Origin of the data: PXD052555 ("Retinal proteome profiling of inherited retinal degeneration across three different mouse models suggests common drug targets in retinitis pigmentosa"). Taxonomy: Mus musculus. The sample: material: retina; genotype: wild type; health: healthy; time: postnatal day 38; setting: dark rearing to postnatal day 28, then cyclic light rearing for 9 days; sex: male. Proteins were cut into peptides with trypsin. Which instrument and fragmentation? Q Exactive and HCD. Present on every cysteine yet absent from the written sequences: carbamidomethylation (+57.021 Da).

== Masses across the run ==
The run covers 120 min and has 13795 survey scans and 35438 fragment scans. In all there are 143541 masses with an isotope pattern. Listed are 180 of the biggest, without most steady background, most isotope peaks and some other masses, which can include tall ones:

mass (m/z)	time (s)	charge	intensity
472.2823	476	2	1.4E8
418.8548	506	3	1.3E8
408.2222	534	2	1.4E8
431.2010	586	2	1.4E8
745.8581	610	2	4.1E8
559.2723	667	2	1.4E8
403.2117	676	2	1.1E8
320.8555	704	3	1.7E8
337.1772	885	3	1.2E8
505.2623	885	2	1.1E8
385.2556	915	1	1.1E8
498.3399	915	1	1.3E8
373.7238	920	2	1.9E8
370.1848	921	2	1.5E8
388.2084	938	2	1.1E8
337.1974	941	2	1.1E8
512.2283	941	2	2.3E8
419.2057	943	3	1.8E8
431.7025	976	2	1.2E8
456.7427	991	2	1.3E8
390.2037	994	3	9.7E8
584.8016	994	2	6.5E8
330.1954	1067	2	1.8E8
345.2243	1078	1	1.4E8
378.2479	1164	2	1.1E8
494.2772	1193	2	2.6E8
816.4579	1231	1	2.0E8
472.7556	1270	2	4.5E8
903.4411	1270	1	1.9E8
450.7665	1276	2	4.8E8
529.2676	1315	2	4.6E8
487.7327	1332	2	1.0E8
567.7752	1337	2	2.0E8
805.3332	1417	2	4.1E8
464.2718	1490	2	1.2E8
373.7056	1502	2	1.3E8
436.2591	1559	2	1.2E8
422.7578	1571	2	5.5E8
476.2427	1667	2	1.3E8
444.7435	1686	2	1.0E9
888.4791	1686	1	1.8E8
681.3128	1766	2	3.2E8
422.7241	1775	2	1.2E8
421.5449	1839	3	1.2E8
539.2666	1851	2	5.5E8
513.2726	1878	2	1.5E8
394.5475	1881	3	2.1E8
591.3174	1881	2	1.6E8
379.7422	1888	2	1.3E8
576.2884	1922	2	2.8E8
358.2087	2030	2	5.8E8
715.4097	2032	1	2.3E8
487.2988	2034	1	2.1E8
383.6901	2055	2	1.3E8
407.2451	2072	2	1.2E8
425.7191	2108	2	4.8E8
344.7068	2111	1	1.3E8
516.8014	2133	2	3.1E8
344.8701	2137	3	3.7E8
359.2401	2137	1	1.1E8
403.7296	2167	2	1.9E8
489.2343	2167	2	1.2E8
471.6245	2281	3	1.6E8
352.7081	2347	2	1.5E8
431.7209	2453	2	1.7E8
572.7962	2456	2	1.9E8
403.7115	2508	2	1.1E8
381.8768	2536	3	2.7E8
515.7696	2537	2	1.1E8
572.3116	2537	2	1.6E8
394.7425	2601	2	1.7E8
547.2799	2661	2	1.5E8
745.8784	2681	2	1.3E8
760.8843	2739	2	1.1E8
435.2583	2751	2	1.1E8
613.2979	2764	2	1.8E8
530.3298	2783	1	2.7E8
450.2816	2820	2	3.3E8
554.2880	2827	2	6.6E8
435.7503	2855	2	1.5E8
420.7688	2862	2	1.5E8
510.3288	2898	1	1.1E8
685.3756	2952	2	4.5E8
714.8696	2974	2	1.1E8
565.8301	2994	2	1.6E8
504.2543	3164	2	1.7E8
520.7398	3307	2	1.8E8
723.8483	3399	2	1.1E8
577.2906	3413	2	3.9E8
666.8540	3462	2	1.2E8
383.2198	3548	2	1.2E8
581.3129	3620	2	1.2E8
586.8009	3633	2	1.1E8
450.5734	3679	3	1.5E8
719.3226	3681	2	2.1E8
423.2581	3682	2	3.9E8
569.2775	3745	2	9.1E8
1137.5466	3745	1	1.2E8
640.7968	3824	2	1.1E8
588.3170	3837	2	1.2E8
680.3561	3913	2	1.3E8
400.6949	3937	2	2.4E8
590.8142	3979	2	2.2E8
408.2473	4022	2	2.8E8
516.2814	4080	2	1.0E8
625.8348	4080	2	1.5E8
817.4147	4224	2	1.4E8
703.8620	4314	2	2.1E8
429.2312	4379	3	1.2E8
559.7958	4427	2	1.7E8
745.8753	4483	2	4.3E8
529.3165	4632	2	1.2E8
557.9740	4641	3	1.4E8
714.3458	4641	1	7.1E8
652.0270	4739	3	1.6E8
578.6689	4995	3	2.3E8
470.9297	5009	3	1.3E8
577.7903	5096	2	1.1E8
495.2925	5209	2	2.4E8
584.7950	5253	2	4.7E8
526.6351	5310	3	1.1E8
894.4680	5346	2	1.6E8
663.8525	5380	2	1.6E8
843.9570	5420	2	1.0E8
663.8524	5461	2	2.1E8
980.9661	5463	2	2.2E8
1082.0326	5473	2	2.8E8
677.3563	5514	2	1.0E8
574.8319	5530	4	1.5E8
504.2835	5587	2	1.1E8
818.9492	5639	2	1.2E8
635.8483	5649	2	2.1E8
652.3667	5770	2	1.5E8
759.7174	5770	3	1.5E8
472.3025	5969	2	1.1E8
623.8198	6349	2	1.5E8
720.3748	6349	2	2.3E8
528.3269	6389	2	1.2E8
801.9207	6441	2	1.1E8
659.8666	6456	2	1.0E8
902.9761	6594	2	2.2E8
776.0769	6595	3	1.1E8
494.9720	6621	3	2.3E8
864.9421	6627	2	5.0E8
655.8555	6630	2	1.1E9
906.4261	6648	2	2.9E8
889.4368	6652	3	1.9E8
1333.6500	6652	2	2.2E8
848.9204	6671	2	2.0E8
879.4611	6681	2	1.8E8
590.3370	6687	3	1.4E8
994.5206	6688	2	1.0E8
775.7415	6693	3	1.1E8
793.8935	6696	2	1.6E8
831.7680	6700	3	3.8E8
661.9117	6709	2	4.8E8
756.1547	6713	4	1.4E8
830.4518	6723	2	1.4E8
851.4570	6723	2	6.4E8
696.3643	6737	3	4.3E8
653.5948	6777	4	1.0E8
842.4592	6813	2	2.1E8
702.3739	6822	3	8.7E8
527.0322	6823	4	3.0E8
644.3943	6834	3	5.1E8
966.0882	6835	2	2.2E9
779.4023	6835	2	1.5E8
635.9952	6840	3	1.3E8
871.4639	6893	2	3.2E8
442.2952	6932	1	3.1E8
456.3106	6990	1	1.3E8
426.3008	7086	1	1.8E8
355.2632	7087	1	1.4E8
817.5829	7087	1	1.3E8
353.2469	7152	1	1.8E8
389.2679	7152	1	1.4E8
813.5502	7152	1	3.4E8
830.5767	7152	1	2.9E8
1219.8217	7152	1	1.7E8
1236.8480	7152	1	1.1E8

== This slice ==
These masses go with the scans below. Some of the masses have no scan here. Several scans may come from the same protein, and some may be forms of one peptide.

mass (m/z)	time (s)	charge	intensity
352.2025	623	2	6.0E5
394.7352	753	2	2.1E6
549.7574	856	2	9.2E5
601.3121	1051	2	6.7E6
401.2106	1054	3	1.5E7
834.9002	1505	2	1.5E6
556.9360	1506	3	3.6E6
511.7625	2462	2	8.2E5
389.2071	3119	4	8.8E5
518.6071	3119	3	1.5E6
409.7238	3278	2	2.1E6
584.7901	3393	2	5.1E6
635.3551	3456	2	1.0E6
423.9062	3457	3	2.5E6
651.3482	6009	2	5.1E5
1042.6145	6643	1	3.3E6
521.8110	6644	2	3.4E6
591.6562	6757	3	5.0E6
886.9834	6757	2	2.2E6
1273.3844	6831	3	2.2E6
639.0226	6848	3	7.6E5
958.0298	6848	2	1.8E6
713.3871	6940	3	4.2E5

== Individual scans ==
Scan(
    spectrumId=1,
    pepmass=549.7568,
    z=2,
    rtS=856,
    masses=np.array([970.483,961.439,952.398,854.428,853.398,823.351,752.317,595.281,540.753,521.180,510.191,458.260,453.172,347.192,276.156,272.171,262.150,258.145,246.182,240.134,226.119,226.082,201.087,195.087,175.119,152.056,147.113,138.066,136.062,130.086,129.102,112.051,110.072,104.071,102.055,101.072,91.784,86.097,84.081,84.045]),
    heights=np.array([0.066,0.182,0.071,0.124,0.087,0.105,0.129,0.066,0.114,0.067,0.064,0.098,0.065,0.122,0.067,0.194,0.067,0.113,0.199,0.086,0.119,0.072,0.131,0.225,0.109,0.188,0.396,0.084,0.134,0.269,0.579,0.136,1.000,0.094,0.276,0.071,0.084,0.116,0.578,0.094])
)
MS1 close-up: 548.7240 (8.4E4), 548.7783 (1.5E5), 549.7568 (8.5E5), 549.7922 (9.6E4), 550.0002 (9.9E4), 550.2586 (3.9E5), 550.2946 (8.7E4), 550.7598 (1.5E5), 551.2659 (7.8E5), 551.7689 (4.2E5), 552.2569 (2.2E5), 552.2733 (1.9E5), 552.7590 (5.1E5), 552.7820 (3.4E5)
Peptide: HGEEGIEAEK
Assignment confidence: 0.99
Source protein: Damage-control phosphatase ARMT1 (Armt1, A6H630)
Peaks accounted for:
imm E-H2O 84.045
imm K-NH3 84.081
imm L/I 86.097
imm E 102.055
imm H 110.072
y1-H2O 129.102
y1-NH3 130.086
y1 147.113
b2 195.087
int(EA) 201.087
y2-H2O 258.145
y2 276.156
y3 347.192
b4 453.172
b5 510.191
precursor-H2O^2 540.753
b7 752.317
b8 823.351
b9 952.398
y9 961.439

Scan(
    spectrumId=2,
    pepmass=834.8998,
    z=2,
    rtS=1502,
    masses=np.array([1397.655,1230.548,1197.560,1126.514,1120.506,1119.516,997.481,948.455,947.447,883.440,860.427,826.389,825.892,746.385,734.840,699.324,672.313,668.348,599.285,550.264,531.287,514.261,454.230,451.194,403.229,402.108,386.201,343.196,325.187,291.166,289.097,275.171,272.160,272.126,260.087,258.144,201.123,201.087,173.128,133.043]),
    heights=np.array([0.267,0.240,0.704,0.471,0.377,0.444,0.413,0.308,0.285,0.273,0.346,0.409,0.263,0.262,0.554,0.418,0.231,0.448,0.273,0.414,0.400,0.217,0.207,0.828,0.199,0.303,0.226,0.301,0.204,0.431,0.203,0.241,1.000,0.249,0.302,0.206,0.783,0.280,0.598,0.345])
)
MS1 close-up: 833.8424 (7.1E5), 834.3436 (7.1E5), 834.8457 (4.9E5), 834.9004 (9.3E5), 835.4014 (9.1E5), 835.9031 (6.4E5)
Peptide: SLAAEAENSQHQQQK
Assignment confidence: 0.99
Source protein: Protein 4.1 (Epb41, P48193)
Peaks accounted for:
a2 173.128
int(AE) 201.087
b2 201.123
y2-NH3 258.144
int(AAE) 272.126
b3 272.160
y2 275.171
b4-H2O 325.187
b4 343.196
y3-NH3 386.201
y3 403.229
b5-H2O 454.230
y4-NH3 514.261
y4 531.287
y10^2 599.285
y5 668.348
b7 672.313
y12^2 699.324
y13^2 734.840
precursor-H2O^2 825.892
precursor-NH3^2 826.389
y7 883.440
y8 997.481
b11-H2O 1120.506
y9 1126.514
y10 1197.560
y12 1397.655

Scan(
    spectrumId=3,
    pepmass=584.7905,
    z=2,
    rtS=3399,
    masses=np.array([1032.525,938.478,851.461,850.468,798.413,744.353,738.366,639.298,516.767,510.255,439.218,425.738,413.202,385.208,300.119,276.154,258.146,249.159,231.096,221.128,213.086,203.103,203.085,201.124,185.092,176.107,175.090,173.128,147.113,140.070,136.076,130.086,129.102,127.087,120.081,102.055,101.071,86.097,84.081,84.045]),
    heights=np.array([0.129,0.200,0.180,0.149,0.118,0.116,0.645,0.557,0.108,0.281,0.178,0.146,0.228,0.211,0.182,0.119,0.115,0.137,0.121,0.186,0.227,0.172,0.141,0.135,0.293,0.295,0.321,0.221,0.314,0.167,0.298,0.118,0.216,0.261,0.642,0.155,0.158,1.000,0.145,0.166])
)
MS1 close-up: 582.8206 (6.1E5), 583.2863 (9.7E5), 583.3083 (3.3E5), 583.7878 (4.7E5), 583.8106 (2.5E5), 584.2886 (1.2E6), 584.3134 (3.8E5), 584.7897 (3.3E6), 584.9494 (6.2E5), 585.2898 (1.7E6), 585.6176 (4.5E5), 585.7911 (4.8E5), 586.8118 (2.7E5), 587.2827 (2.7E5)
Peptide: ETSLVEAYEK
Assignment confidence: 0.99
Source protein: Dihydropyrimidinase-related protein 5 (Dpysl5, Q9EQF6)
Peaks accounted for:
imm E-H2O 84.045
imm K-NH3 84.081
imm L/I 86.097
a1 102.055
y1-H2O 129.102
y1-NH3 130.086
imm Y 136.076
y1 147.113
int(SL-CO) 173.128
int(SL) 201.124
a2 203.103
b2-H2O 213.086
b2 231.096
y2-H2O 258.146
y2 276.154
b3-H2O 300.119
b4-H2O 413.202
y3 439.218
y4 510.255
y5 639.298
y6 738.366
y8 938.478

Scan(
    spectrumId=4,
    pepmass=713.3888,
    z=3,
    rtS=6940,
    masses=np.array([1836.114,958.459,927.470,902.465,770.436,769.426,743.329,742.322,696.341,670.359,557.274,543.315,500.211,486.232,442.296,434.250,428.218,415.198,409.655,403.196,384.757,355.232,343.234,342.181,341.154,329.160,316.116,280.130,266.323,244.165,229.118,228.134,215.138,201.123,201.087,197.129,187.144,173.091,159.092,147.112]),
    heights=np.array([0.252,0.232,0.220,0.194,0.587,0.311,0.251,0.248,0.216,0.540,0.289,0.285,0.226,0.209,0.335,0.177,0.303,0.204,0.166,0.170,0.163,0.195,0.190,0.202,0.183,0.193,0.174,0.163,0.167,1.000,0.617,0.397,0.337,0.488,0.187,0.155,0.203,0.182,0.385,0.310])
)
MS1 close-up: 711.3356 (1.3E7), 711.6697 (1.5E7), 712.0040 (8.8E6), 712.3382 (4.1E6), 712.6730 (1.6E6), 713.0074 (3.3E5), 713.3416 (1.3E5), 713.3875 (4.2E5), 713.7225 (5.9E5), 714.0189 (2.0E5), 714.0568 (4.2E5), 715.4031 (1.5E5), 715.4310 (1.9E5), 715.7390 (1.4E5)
Peptide: VEWAALVQAADTLNLAEVPK
Assignment confidence: 0.99
Source protein: Multifunctional methyltransferase subunit TRM112-like protein (Trmt112, Q9DCG9)
Peaks accounted for:
y1 147.112
imm W 159.092
int(AE-CO) 173.091
int(TL-CO) 187.144
int(VP) 197.129
int(AE) 201.087
a2 201.123
int(TL) 215.138
int(VQ) 228.134
b2 229.118
y2 244.165
int(WAA) 329.160
y3 343.234
int(AALV) 355.232
b3 415.198
b4 486.232
y5 543.315
b5 557.274
b6 670.359
b7 769.426
y7 770.436

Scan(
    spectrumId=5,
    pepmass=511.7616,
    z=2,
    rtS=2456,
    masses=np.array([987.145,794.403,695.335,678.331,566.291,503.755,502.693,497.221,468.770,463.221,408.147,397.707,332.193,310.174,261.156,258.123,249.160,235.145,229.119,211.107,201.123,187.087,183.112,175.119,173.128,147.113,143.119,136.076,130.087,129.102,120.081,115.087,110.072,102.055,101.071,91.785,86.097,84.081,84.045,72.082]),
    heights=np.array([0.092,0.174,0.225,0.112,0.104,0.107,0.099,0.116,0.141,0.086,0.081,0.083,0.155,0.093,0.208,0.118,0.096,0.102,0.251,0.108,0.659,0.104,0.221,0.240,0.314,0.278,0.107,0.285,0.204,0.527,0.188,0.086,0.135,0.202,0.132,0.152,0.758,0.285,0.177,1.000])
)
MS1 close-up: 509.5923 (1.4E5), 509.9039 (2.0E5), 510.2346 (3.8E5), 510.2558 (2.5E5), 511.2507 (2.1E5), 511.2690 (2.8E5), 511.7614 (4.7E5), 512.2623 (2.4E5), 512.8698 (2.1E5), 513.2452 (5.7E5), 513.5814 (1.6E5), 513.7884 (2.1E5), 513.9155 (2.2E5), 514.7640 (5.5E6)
Peptide: EVVESFANK
Assignment confidence: 0.99
Source protein: E3 SUMO-protein ligase RanBP2 (Ranbp2, Q9ERU9)
Peaks accounted for:
imm V 72.082
imm E-H2O 84.045
imm K-NH3 84.081
a1 102.055
imm F 120.081
y1-H2O 129.102
y1-NH3 130.087
y1 147.113
a2 201.123
b2-H2O 211.107
b2 229.119
y2 261.156
b3-H2O 310.174
y3 332.193
y7^2 397.707
int(VESF) 463.221
y5 566.291
y6 695.335
y7 794.403

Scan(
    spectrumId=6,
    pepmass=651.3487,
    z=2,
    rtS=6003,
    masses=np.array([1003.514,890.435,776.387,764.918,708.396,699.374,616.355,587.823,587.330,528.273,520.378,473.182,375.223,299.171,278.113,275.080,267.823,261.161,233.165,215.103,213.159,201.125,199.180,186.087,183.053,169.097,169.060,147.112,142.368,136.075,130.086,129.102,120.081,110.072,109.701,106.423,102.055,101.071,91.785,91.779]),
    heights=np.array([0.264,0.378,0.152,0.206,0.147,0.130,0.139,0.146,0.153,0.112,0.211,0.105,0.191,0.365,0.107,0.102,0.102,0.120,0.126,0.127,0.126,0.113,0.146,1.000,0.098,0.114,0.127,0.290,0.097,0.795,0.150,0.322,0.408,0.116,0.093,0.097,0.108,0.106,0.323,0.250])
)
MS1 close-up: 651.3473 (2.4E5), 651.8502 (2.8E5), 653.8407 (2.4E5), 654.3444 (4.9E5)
Peptide: ANIINCLQDLK
Assignment confidence: 0.99
Source protein: Damage-control phosphatase ARMT1 (Armt1, A6H630)
Peaks accounted for:
imm Q 101.071
y1-H2O 129.102
y1-NH3 130.086
y1 147.112
b2-NH3 169.060
b2 186.087
b3 299.171
y3 375.223
y5 616.355
y6 776.387
y7 890.435
y8 1003.514

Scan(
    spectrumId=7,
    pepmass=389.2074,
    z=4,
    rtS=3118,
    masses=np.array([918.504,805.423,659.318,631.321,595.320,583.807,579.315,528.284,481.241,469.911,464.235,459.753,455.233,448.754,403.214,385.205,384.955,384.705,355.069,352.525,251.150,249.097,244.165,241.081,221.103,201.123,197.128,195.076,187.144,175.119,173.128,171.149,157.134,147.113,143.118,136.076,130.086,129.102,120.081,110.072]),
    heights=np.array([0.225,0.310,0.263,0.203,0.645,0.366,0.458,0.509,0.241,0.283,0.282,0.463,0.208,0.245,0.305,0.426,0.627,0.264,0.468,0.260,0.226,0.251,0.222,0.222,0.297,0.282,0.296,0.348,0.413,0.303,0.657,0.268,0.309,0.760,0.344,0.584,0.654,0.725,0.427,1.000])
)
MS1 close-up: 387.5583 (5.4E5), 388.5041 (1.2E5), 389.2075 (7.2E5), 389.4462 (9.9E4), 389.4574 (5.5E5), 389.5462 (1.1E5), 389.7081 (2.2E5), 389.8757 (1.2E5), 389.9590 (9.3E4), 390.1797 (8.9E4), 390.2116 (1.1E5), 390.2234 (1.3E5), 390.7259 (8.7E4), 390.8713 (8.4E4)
Peptide: QEIQHLFREPEK
Assignment confidence: 0.90
Source protein: Dolichyl-diphosphooligosaccharide--protein glycosyltransferase subunit 2 (Rpn2, Q9DBG6)
Peaks accounted for:
imm H 110.072
imm F 120.081
y1-H2O 129.102
y1-NH3 130.086
y1 147.113
b2-NH3 241.081
int(HL) 251.150
y8^3 352.525
precursor-H2O^4 384.705
precursor-NH3^4 384.955
precursor-NH3^4 13C 385.205
y6^2 403.214
y7^2 459.753
b11^3 469.911
b4-H2O 481.241
y8^2 528.284
y9-NH3^2 583.807
b10-NH3^2 631.321
y6 805.423
y7 918.504

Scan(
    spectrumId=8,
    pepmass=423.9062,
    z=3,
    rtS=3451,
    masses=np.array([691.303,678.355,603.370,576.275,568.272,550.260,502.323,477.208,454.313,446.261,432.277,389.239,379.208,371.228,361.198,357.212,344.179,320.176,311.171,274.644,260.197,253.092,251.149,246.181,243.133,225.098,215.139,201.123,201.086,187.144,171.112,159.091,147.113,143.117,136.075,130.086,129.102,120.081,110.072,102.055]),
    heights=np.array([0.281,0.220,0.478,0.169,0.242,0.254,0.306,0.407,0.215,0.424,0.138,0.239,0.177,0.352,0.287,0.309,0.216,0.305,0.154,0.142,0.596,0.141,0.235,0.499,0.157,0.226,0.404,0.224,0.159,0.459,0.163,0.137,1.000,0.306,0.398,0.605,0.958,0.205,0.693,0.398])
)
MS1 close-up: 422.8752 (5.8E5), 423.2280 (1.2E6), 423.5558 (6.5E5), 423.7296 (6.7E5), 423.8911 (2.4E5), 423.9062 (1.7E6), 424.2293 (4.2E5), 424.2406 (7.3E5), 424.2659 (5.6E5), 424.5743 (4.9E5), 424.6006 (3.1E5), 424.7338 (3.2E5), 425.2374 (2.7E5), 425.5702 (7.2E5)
Peptide: LSHETVTIELK
Assignment confidence: 0.99
Source protein: Small nuclear ribonucleoprotein Sm D1 (Snrpd1, P62315)
Peaks accounted for:
imm E 102.055
imm H 110.072
y1-H2O 129.102
y1-NH3 130.086
y1 147.113
b2 201.123
y2 260.197
int(TIE) 344.179
y3-H2O 371.228
y3 389.239
y4 502.323
b5-H2O 550.260
b5 568.272
y5 603.370

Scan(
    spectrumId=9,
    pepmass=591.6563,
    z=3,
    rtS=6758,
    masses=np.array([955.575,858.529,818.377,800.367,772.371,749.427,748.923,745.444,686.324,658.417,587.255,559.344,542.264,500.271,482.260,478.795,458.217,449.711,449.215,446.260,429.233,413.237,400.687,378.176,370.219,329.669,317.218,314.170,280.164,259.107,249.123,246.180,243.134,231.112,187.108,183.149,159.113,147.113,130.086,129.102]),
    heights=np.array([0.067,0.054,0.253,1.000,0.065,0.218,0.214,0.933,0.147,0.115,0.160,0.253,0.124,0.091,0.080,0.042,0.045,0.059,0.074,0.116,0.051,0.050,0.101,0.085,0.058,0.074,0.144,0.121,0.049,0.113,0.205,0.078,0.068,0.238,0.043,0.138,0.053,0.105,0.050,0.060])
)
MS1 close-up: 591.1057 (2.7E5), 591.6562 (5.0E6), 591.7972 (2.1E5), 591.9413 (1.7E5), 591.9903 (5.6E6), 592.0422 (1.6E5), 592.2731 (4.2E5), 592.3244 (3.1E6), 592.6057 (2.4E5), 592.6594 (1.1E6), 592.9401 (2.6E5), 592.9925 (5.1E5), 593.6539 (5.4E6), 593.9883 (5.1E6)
Peptide: EFGDRVNPLSVLEAVK
Assignment confidence: 0.99
Source protein: Peroxiredoxin-like 2A (Prxl2a, Q9CYH2)
Peaks accounted for:
y1-H2O 129.102
y1-NH3 130.086
y1 147.113
y3^2 159.113
int(SV) 187.108
int(LE) 243.134
y2 246.180
a2 249.123
b2-H2O 259.107
int(LEA) 314.170
y3 317.218
int(RVN) 370.219
b7-H2O^2 400.687
int(VLEA) 413.237
y4-NH3 429.233
y4 446.260
b8-H2O^2 449.215
b8^2 458.217
y5 559.344
b5-H2O 587.255
y6 658.417
b6-H2O 686.324
y7 745.444
y14^2 748.923
y14^2 13C 749.427
b7-H2O 800.367
b7 818.377
y8 858.529
y9 955.575

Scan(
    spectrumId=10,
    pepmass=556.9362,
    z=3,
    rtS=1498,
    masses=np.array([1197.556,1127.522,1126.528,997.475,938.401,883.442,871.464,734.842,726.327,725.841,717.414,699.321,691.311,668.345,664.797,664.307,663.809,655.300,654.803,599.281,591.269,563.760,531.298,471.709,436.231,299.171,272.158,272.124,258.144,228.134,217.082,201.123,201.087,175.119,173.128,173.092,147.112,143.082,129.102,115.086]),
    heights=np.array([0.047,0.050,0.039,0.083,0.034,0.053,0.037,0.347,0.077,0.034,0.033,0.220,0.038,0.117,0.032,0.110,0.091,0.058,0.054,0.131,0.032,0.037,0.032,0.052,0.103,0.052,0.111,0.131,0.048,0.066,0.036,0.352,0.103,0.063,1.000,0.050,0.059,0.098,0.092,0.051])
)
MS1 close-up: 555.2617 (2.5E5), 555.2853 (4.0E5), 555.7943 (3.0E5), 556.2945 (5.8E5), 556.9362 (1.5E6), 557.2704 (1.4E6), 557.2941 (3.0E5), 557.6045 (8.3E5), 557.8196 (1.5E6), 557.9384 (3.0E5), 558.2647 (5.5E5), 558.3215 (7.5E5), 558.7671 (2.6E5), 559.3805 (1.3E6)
The same neutral mass as scan 2, in a different charge state and at about the same time. Recurring here: scan 2's y5, y7, y8, y9, y10, y10^2, y12^2 and y13^2.
Peptide: SLAAEAENSQHQQQK
Assignment confidence: 0.99
Source protein: Protein 4.1 (Epb41, P48193)
Peaks accounted for:
int(AA-CO) 115.086
y1-H2O 129.102
int(AA) 143.082
y1 147.112
int(AE-CO) 173.092
a2 173.128
int(AE) 201.087
b2 201.123
y2-NH3 258.144
int(AAE) 272.124
b3 272.158
y4 531.298
y9^2 563.760
y10^2 599.281
y11-H2O^2 654.803
y11-NH3^2 655.300
y11^2 663.809
y11^2 13C 664.307
y5 668.345
y12^2 699.321
y13-H2O^2 725.841
y13-NH3^2 726.327
y13^2 734.842
y7 883.442
y8 997.475
y9 1126.528
y9 13C 1127.522
y10 1197.556

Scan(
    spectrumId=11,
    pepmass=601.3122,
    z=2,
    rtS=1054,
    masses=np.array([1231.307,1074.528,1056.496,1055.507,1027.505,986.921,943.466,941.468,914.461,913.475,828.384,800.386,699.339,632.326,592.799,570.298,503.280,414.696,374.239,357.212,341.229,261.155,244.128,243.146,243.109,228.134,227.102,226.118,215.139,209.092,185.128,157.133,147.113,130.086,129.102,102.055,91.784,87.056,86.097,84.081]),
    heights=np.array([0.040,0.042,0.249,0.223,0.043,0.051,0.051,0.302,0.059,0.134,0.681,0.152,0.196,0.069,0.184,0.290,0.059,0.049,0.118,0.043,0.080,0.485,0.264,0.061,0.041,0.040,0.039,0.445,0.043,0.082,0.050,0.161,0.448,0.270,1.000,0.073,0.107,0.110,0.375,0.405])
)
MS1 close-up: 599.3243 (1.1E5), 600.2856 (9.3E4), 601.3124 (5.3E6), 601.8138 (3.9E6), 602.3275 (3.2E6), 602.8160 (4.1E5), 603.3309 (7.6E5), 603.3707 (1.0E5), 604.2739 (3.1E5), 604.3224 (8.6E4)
Peptide: AIRNDEELNK
Assignment confidence: 0.99
Source protein: Histone H2AX (H2ax, P27661) (or a close relative)
Peaks accounted for:
imm K-NH3 84.081
imm L/I 86.097
imm N 87.056
imm E 102.055
y1-H2O 129.102
y1-NH3 130.086
y1 147.113
a2 157.133
b2 185.128
int(LN) 228.134
y2-H2O 243.146
y2-NH3 244.128
y2 261.155
b3 341.229
y3-NH3 357.212
y3 374.239
b7^2 414.696
y4 503.280
b5 570.298
precursor-NH3^2 592.799
y5 632.326
b6 699.339
a7 800.386
b7 828.384
a8 913.475
b8 941.468
b9 1055.507

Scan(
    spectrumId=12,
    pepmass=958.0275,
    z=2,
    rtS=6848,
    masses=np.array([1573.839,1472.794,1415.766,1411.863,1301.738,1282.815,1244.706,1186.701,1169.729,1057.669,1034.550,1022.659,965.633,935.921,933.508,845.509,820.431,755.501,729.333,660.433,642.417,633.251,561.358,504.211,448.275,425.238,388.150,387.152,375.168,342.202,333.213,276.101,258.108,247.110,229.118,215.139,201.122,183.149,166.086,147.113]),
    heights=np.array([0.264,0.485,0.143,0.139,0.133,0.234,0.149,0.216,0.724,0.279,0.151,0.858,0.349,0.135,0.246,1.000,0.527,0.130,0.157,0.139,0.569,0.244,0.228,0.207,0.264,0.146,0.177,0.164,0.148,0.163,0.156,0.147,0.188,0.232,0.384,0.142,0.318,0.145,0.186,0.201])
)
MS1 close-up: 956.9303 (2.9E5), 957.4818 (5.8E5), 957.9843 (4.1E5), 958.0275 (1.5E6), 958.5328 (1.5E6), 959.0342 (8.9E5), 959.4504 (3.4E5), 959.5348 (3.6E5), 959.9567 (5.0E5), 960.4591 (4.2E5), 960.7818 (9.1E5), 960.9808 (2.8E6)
Peptide: EVLTGNDEVIGQVLSTLK
Assignment confidence: 0.99
Source protein: V-type proton ATPase subunit S1 (Atp6ap1, Q9R1Q9)
Peaks accounted for:
y1 147.113
a2 201.122
int(LT) 215.139
b2 229.118
b3 342.202
b4-H2O 425.238
y4 448.275
y5 561.358
y6-H2O 642.417
y6 660.433
b7 729.333
y8 845.509
y10 1057.669
y11 1186.701
y12 1301.738
y13 1415.766
y14 1472.794
y15 1573.839

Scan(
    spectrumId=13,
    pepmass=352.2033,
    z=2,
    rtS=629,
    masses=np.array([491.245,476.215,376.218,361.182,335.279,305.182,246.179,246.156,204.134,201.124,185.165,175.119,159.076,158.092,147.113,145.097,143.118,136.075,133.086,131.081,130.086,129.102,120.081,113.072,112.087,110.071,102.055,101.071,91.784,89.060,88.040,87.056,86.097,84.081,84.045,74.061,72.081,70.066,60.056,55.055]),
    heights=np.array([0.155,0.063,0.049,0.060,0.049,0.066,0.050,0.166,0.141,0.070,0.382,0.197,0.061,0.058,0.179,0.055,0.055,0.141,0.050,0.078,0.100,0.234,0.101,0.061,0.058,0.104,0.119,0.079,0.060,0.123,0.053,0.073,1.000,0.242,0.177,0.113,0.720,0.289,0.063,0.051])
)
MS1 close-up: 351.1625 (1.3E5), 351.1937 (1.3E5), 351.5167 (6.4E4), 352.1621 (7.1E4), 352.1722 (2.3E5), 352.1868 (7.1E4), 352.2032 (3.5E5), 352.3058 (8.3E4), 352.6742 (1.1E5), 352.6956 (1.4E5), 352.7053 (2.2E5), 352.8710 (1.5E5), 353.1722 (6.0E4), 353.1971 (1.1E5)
Peptide: VIDATGK
Assignment confidence: 0.90
Source protein: Dihydropyrimidinase-related protein 5 (Dpysl5, Q9EQF6)
Peaks accounted for:
imm V 72.081
imm T 74.061
imm K-NH3 84.081
imm L/I 86.097
imm D 88.040
y1-H2O 129.102
y1-NH3 130.086
int(TG-CO) 131.081
y1 147.113
int(TG) 159.076
a2 185.165
y2 204.134
y3 305.182
y4 376.218
y5 491.245

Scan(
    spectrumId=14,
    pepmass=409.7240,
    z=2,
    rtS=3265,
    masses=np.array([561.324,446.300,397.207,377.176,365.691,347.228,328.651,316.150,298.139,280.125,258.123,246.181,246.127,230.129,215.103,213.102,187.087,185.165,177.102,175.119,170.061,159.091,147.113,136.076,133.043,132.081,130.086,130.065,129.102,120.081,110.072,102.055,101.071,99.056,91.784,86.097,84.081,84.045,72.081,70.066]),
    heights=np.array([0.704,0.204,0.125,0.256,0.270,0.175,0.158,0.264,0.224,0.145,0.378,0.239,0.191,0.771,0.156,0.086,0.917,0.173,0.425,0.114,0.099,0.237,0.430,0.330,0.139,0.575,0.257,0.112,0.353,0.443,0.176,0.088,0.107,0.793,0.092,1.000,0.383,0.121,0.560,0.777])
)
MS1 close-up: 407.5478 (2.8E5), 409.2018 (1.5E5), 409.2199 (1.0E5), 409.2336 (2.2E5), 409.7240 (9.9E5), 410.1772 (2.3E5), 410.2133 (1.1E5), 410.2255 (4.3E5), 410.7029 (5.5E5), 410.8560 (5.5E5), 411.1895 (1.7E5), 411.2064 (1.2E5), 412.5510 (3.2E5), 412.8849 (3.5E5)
Peptide: AWDVTVK
Assignment confidence: 0.99
Source protein: Glycogen phosphorylase, muscle form (Pygm, Q9WUB3)
Peaks accounted for:
imm V 72.081
imm K-NH3 84.081
y1-H2O 129.102
y1-NH3 130.086
y1 147.113
imm W 159.091
a2 230.129
y2 246.181
b2 258.123
int(DVT-H2O) 298.139
int(DVT) 316.150
y3 347.228
y6-NH3^2 365.691
y4 446.300
y5 561.324

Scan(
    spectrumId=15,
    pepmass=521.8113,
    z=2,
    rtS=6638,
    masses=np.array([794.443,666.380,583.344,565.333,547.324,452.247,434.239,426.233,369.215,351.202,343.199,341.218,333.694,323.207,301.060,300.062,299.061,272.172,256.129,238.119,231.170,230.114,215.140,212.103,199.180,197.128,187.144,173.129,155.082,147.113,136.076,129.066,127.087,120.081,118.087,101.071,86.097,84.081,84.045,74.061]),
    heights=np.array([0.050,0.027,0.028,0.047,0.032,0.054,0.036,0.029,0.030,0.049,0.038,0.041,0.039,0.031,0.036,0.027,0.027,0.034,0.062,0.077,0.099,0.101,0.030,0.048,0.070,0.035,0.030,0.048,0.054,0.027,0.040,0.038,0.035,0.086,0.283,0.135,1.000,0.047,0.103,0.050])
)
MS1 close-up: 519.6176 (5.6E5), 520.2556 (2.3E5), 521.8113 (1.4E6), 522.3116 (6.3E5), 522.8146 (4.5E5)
Peptide: GPTITLTQIV
Assignment confidence: 0.99
Source protein: V-type proton ATPase subunit S1 (Atp6ap1, Q9R1Q9)
Peaks accounted for:
imm T 74.061
imm Q-NH3 84.045
imm L/I 86.097
imm Q 101.071
y1 118.087
a2 127.087
b2 155.082
int(TI-CO) 187.144
int(TI-H2O) 197.128
int(TQ-H2O) 212.103
int(TI) 215.140
int(TQ) 230.114
y2 231.170
b3-H2O 238.119
b3 256.129
y3-H2O 341.218
int(LTQ) 343.199
b4-H2O 351.202
b4 369.215
b5-H2O 452.247
b6-H2O 565.333
b6 583.344
b7-H2O 666.380
b8-H2O 794.443

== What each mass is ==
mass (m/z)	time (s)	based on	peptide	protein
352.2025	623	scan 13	VIDATGK	Dpysl5
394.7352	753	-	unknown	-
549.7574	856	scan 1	HGEEGIEAEK	Armt1
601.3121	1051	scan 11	AIRNDEELNK	H2ax (or a close relative)
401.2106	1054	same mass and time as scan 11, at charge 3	AIRNDEELNK	H2ax (or a close relative)
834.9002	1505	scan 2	SLAAEAENSQHQQQK	Epb41
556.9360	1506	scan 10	SLAAEAENSQHQQQK	Epb41
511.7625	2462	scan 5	EVVESFANK	Ranbp2
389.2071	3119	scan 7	QEIQHLFREPEK	Rpn2
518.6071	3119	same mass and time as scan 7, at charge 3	QEIQHLFREPEK	Rpn2
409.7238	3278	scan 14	AWDVTVK	Pygm
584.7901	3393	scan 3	ETSLVEAYEK	Dpysl5
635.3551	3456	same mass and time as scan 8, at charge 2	LSHETVTIELK	Snrpd1
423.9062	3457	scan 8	LSHETVTIELK	Snrpd1
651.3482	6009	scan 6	ANIINCLQDLK	Armt1
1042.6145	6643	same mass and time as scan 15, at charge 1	GPTITLTQIV	Atp6ap1
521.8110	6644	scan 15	GPTITLTQIV	Atp6ap1
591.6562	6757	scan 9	EFGDRVNPLSVLEAVK	Prxl2a
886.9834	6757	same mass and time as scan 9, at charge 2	EFGDRVNPLSVLEAVK	Prxl2a
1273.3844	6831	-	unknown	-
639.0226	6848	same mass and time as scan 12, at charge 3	EVLTGNDEVIGQVLSTLK	Atp6ap1
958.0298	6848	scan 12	EVLTGNDEVIGQVLSTLK	Atp6ap1
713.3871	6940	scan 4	VEWAALVQAADTLNLAEVPK	Trmt112

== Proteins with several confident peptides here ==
- Scans 1 and 6: 2 peptides of Damage-control phosphatase ARMT1 (Armt1, A6H630). These scans cover residues 47-56 and 207-217 of its 439 residues.
- Scans 3 and 13: 2 peptides of Dihydropyrimidinase-related protein 5 (Dpysl5, Q9EQF6). These scans cover residues 50-56 and 106-115 of its 564 residues.
- Scans 12 and 15: 2 peptides of V-type proton ATPase subunit S1 (Atp6ap1, Q9R1Q9). These scans cover residues 188-205 and 454-463 of its 463 residues.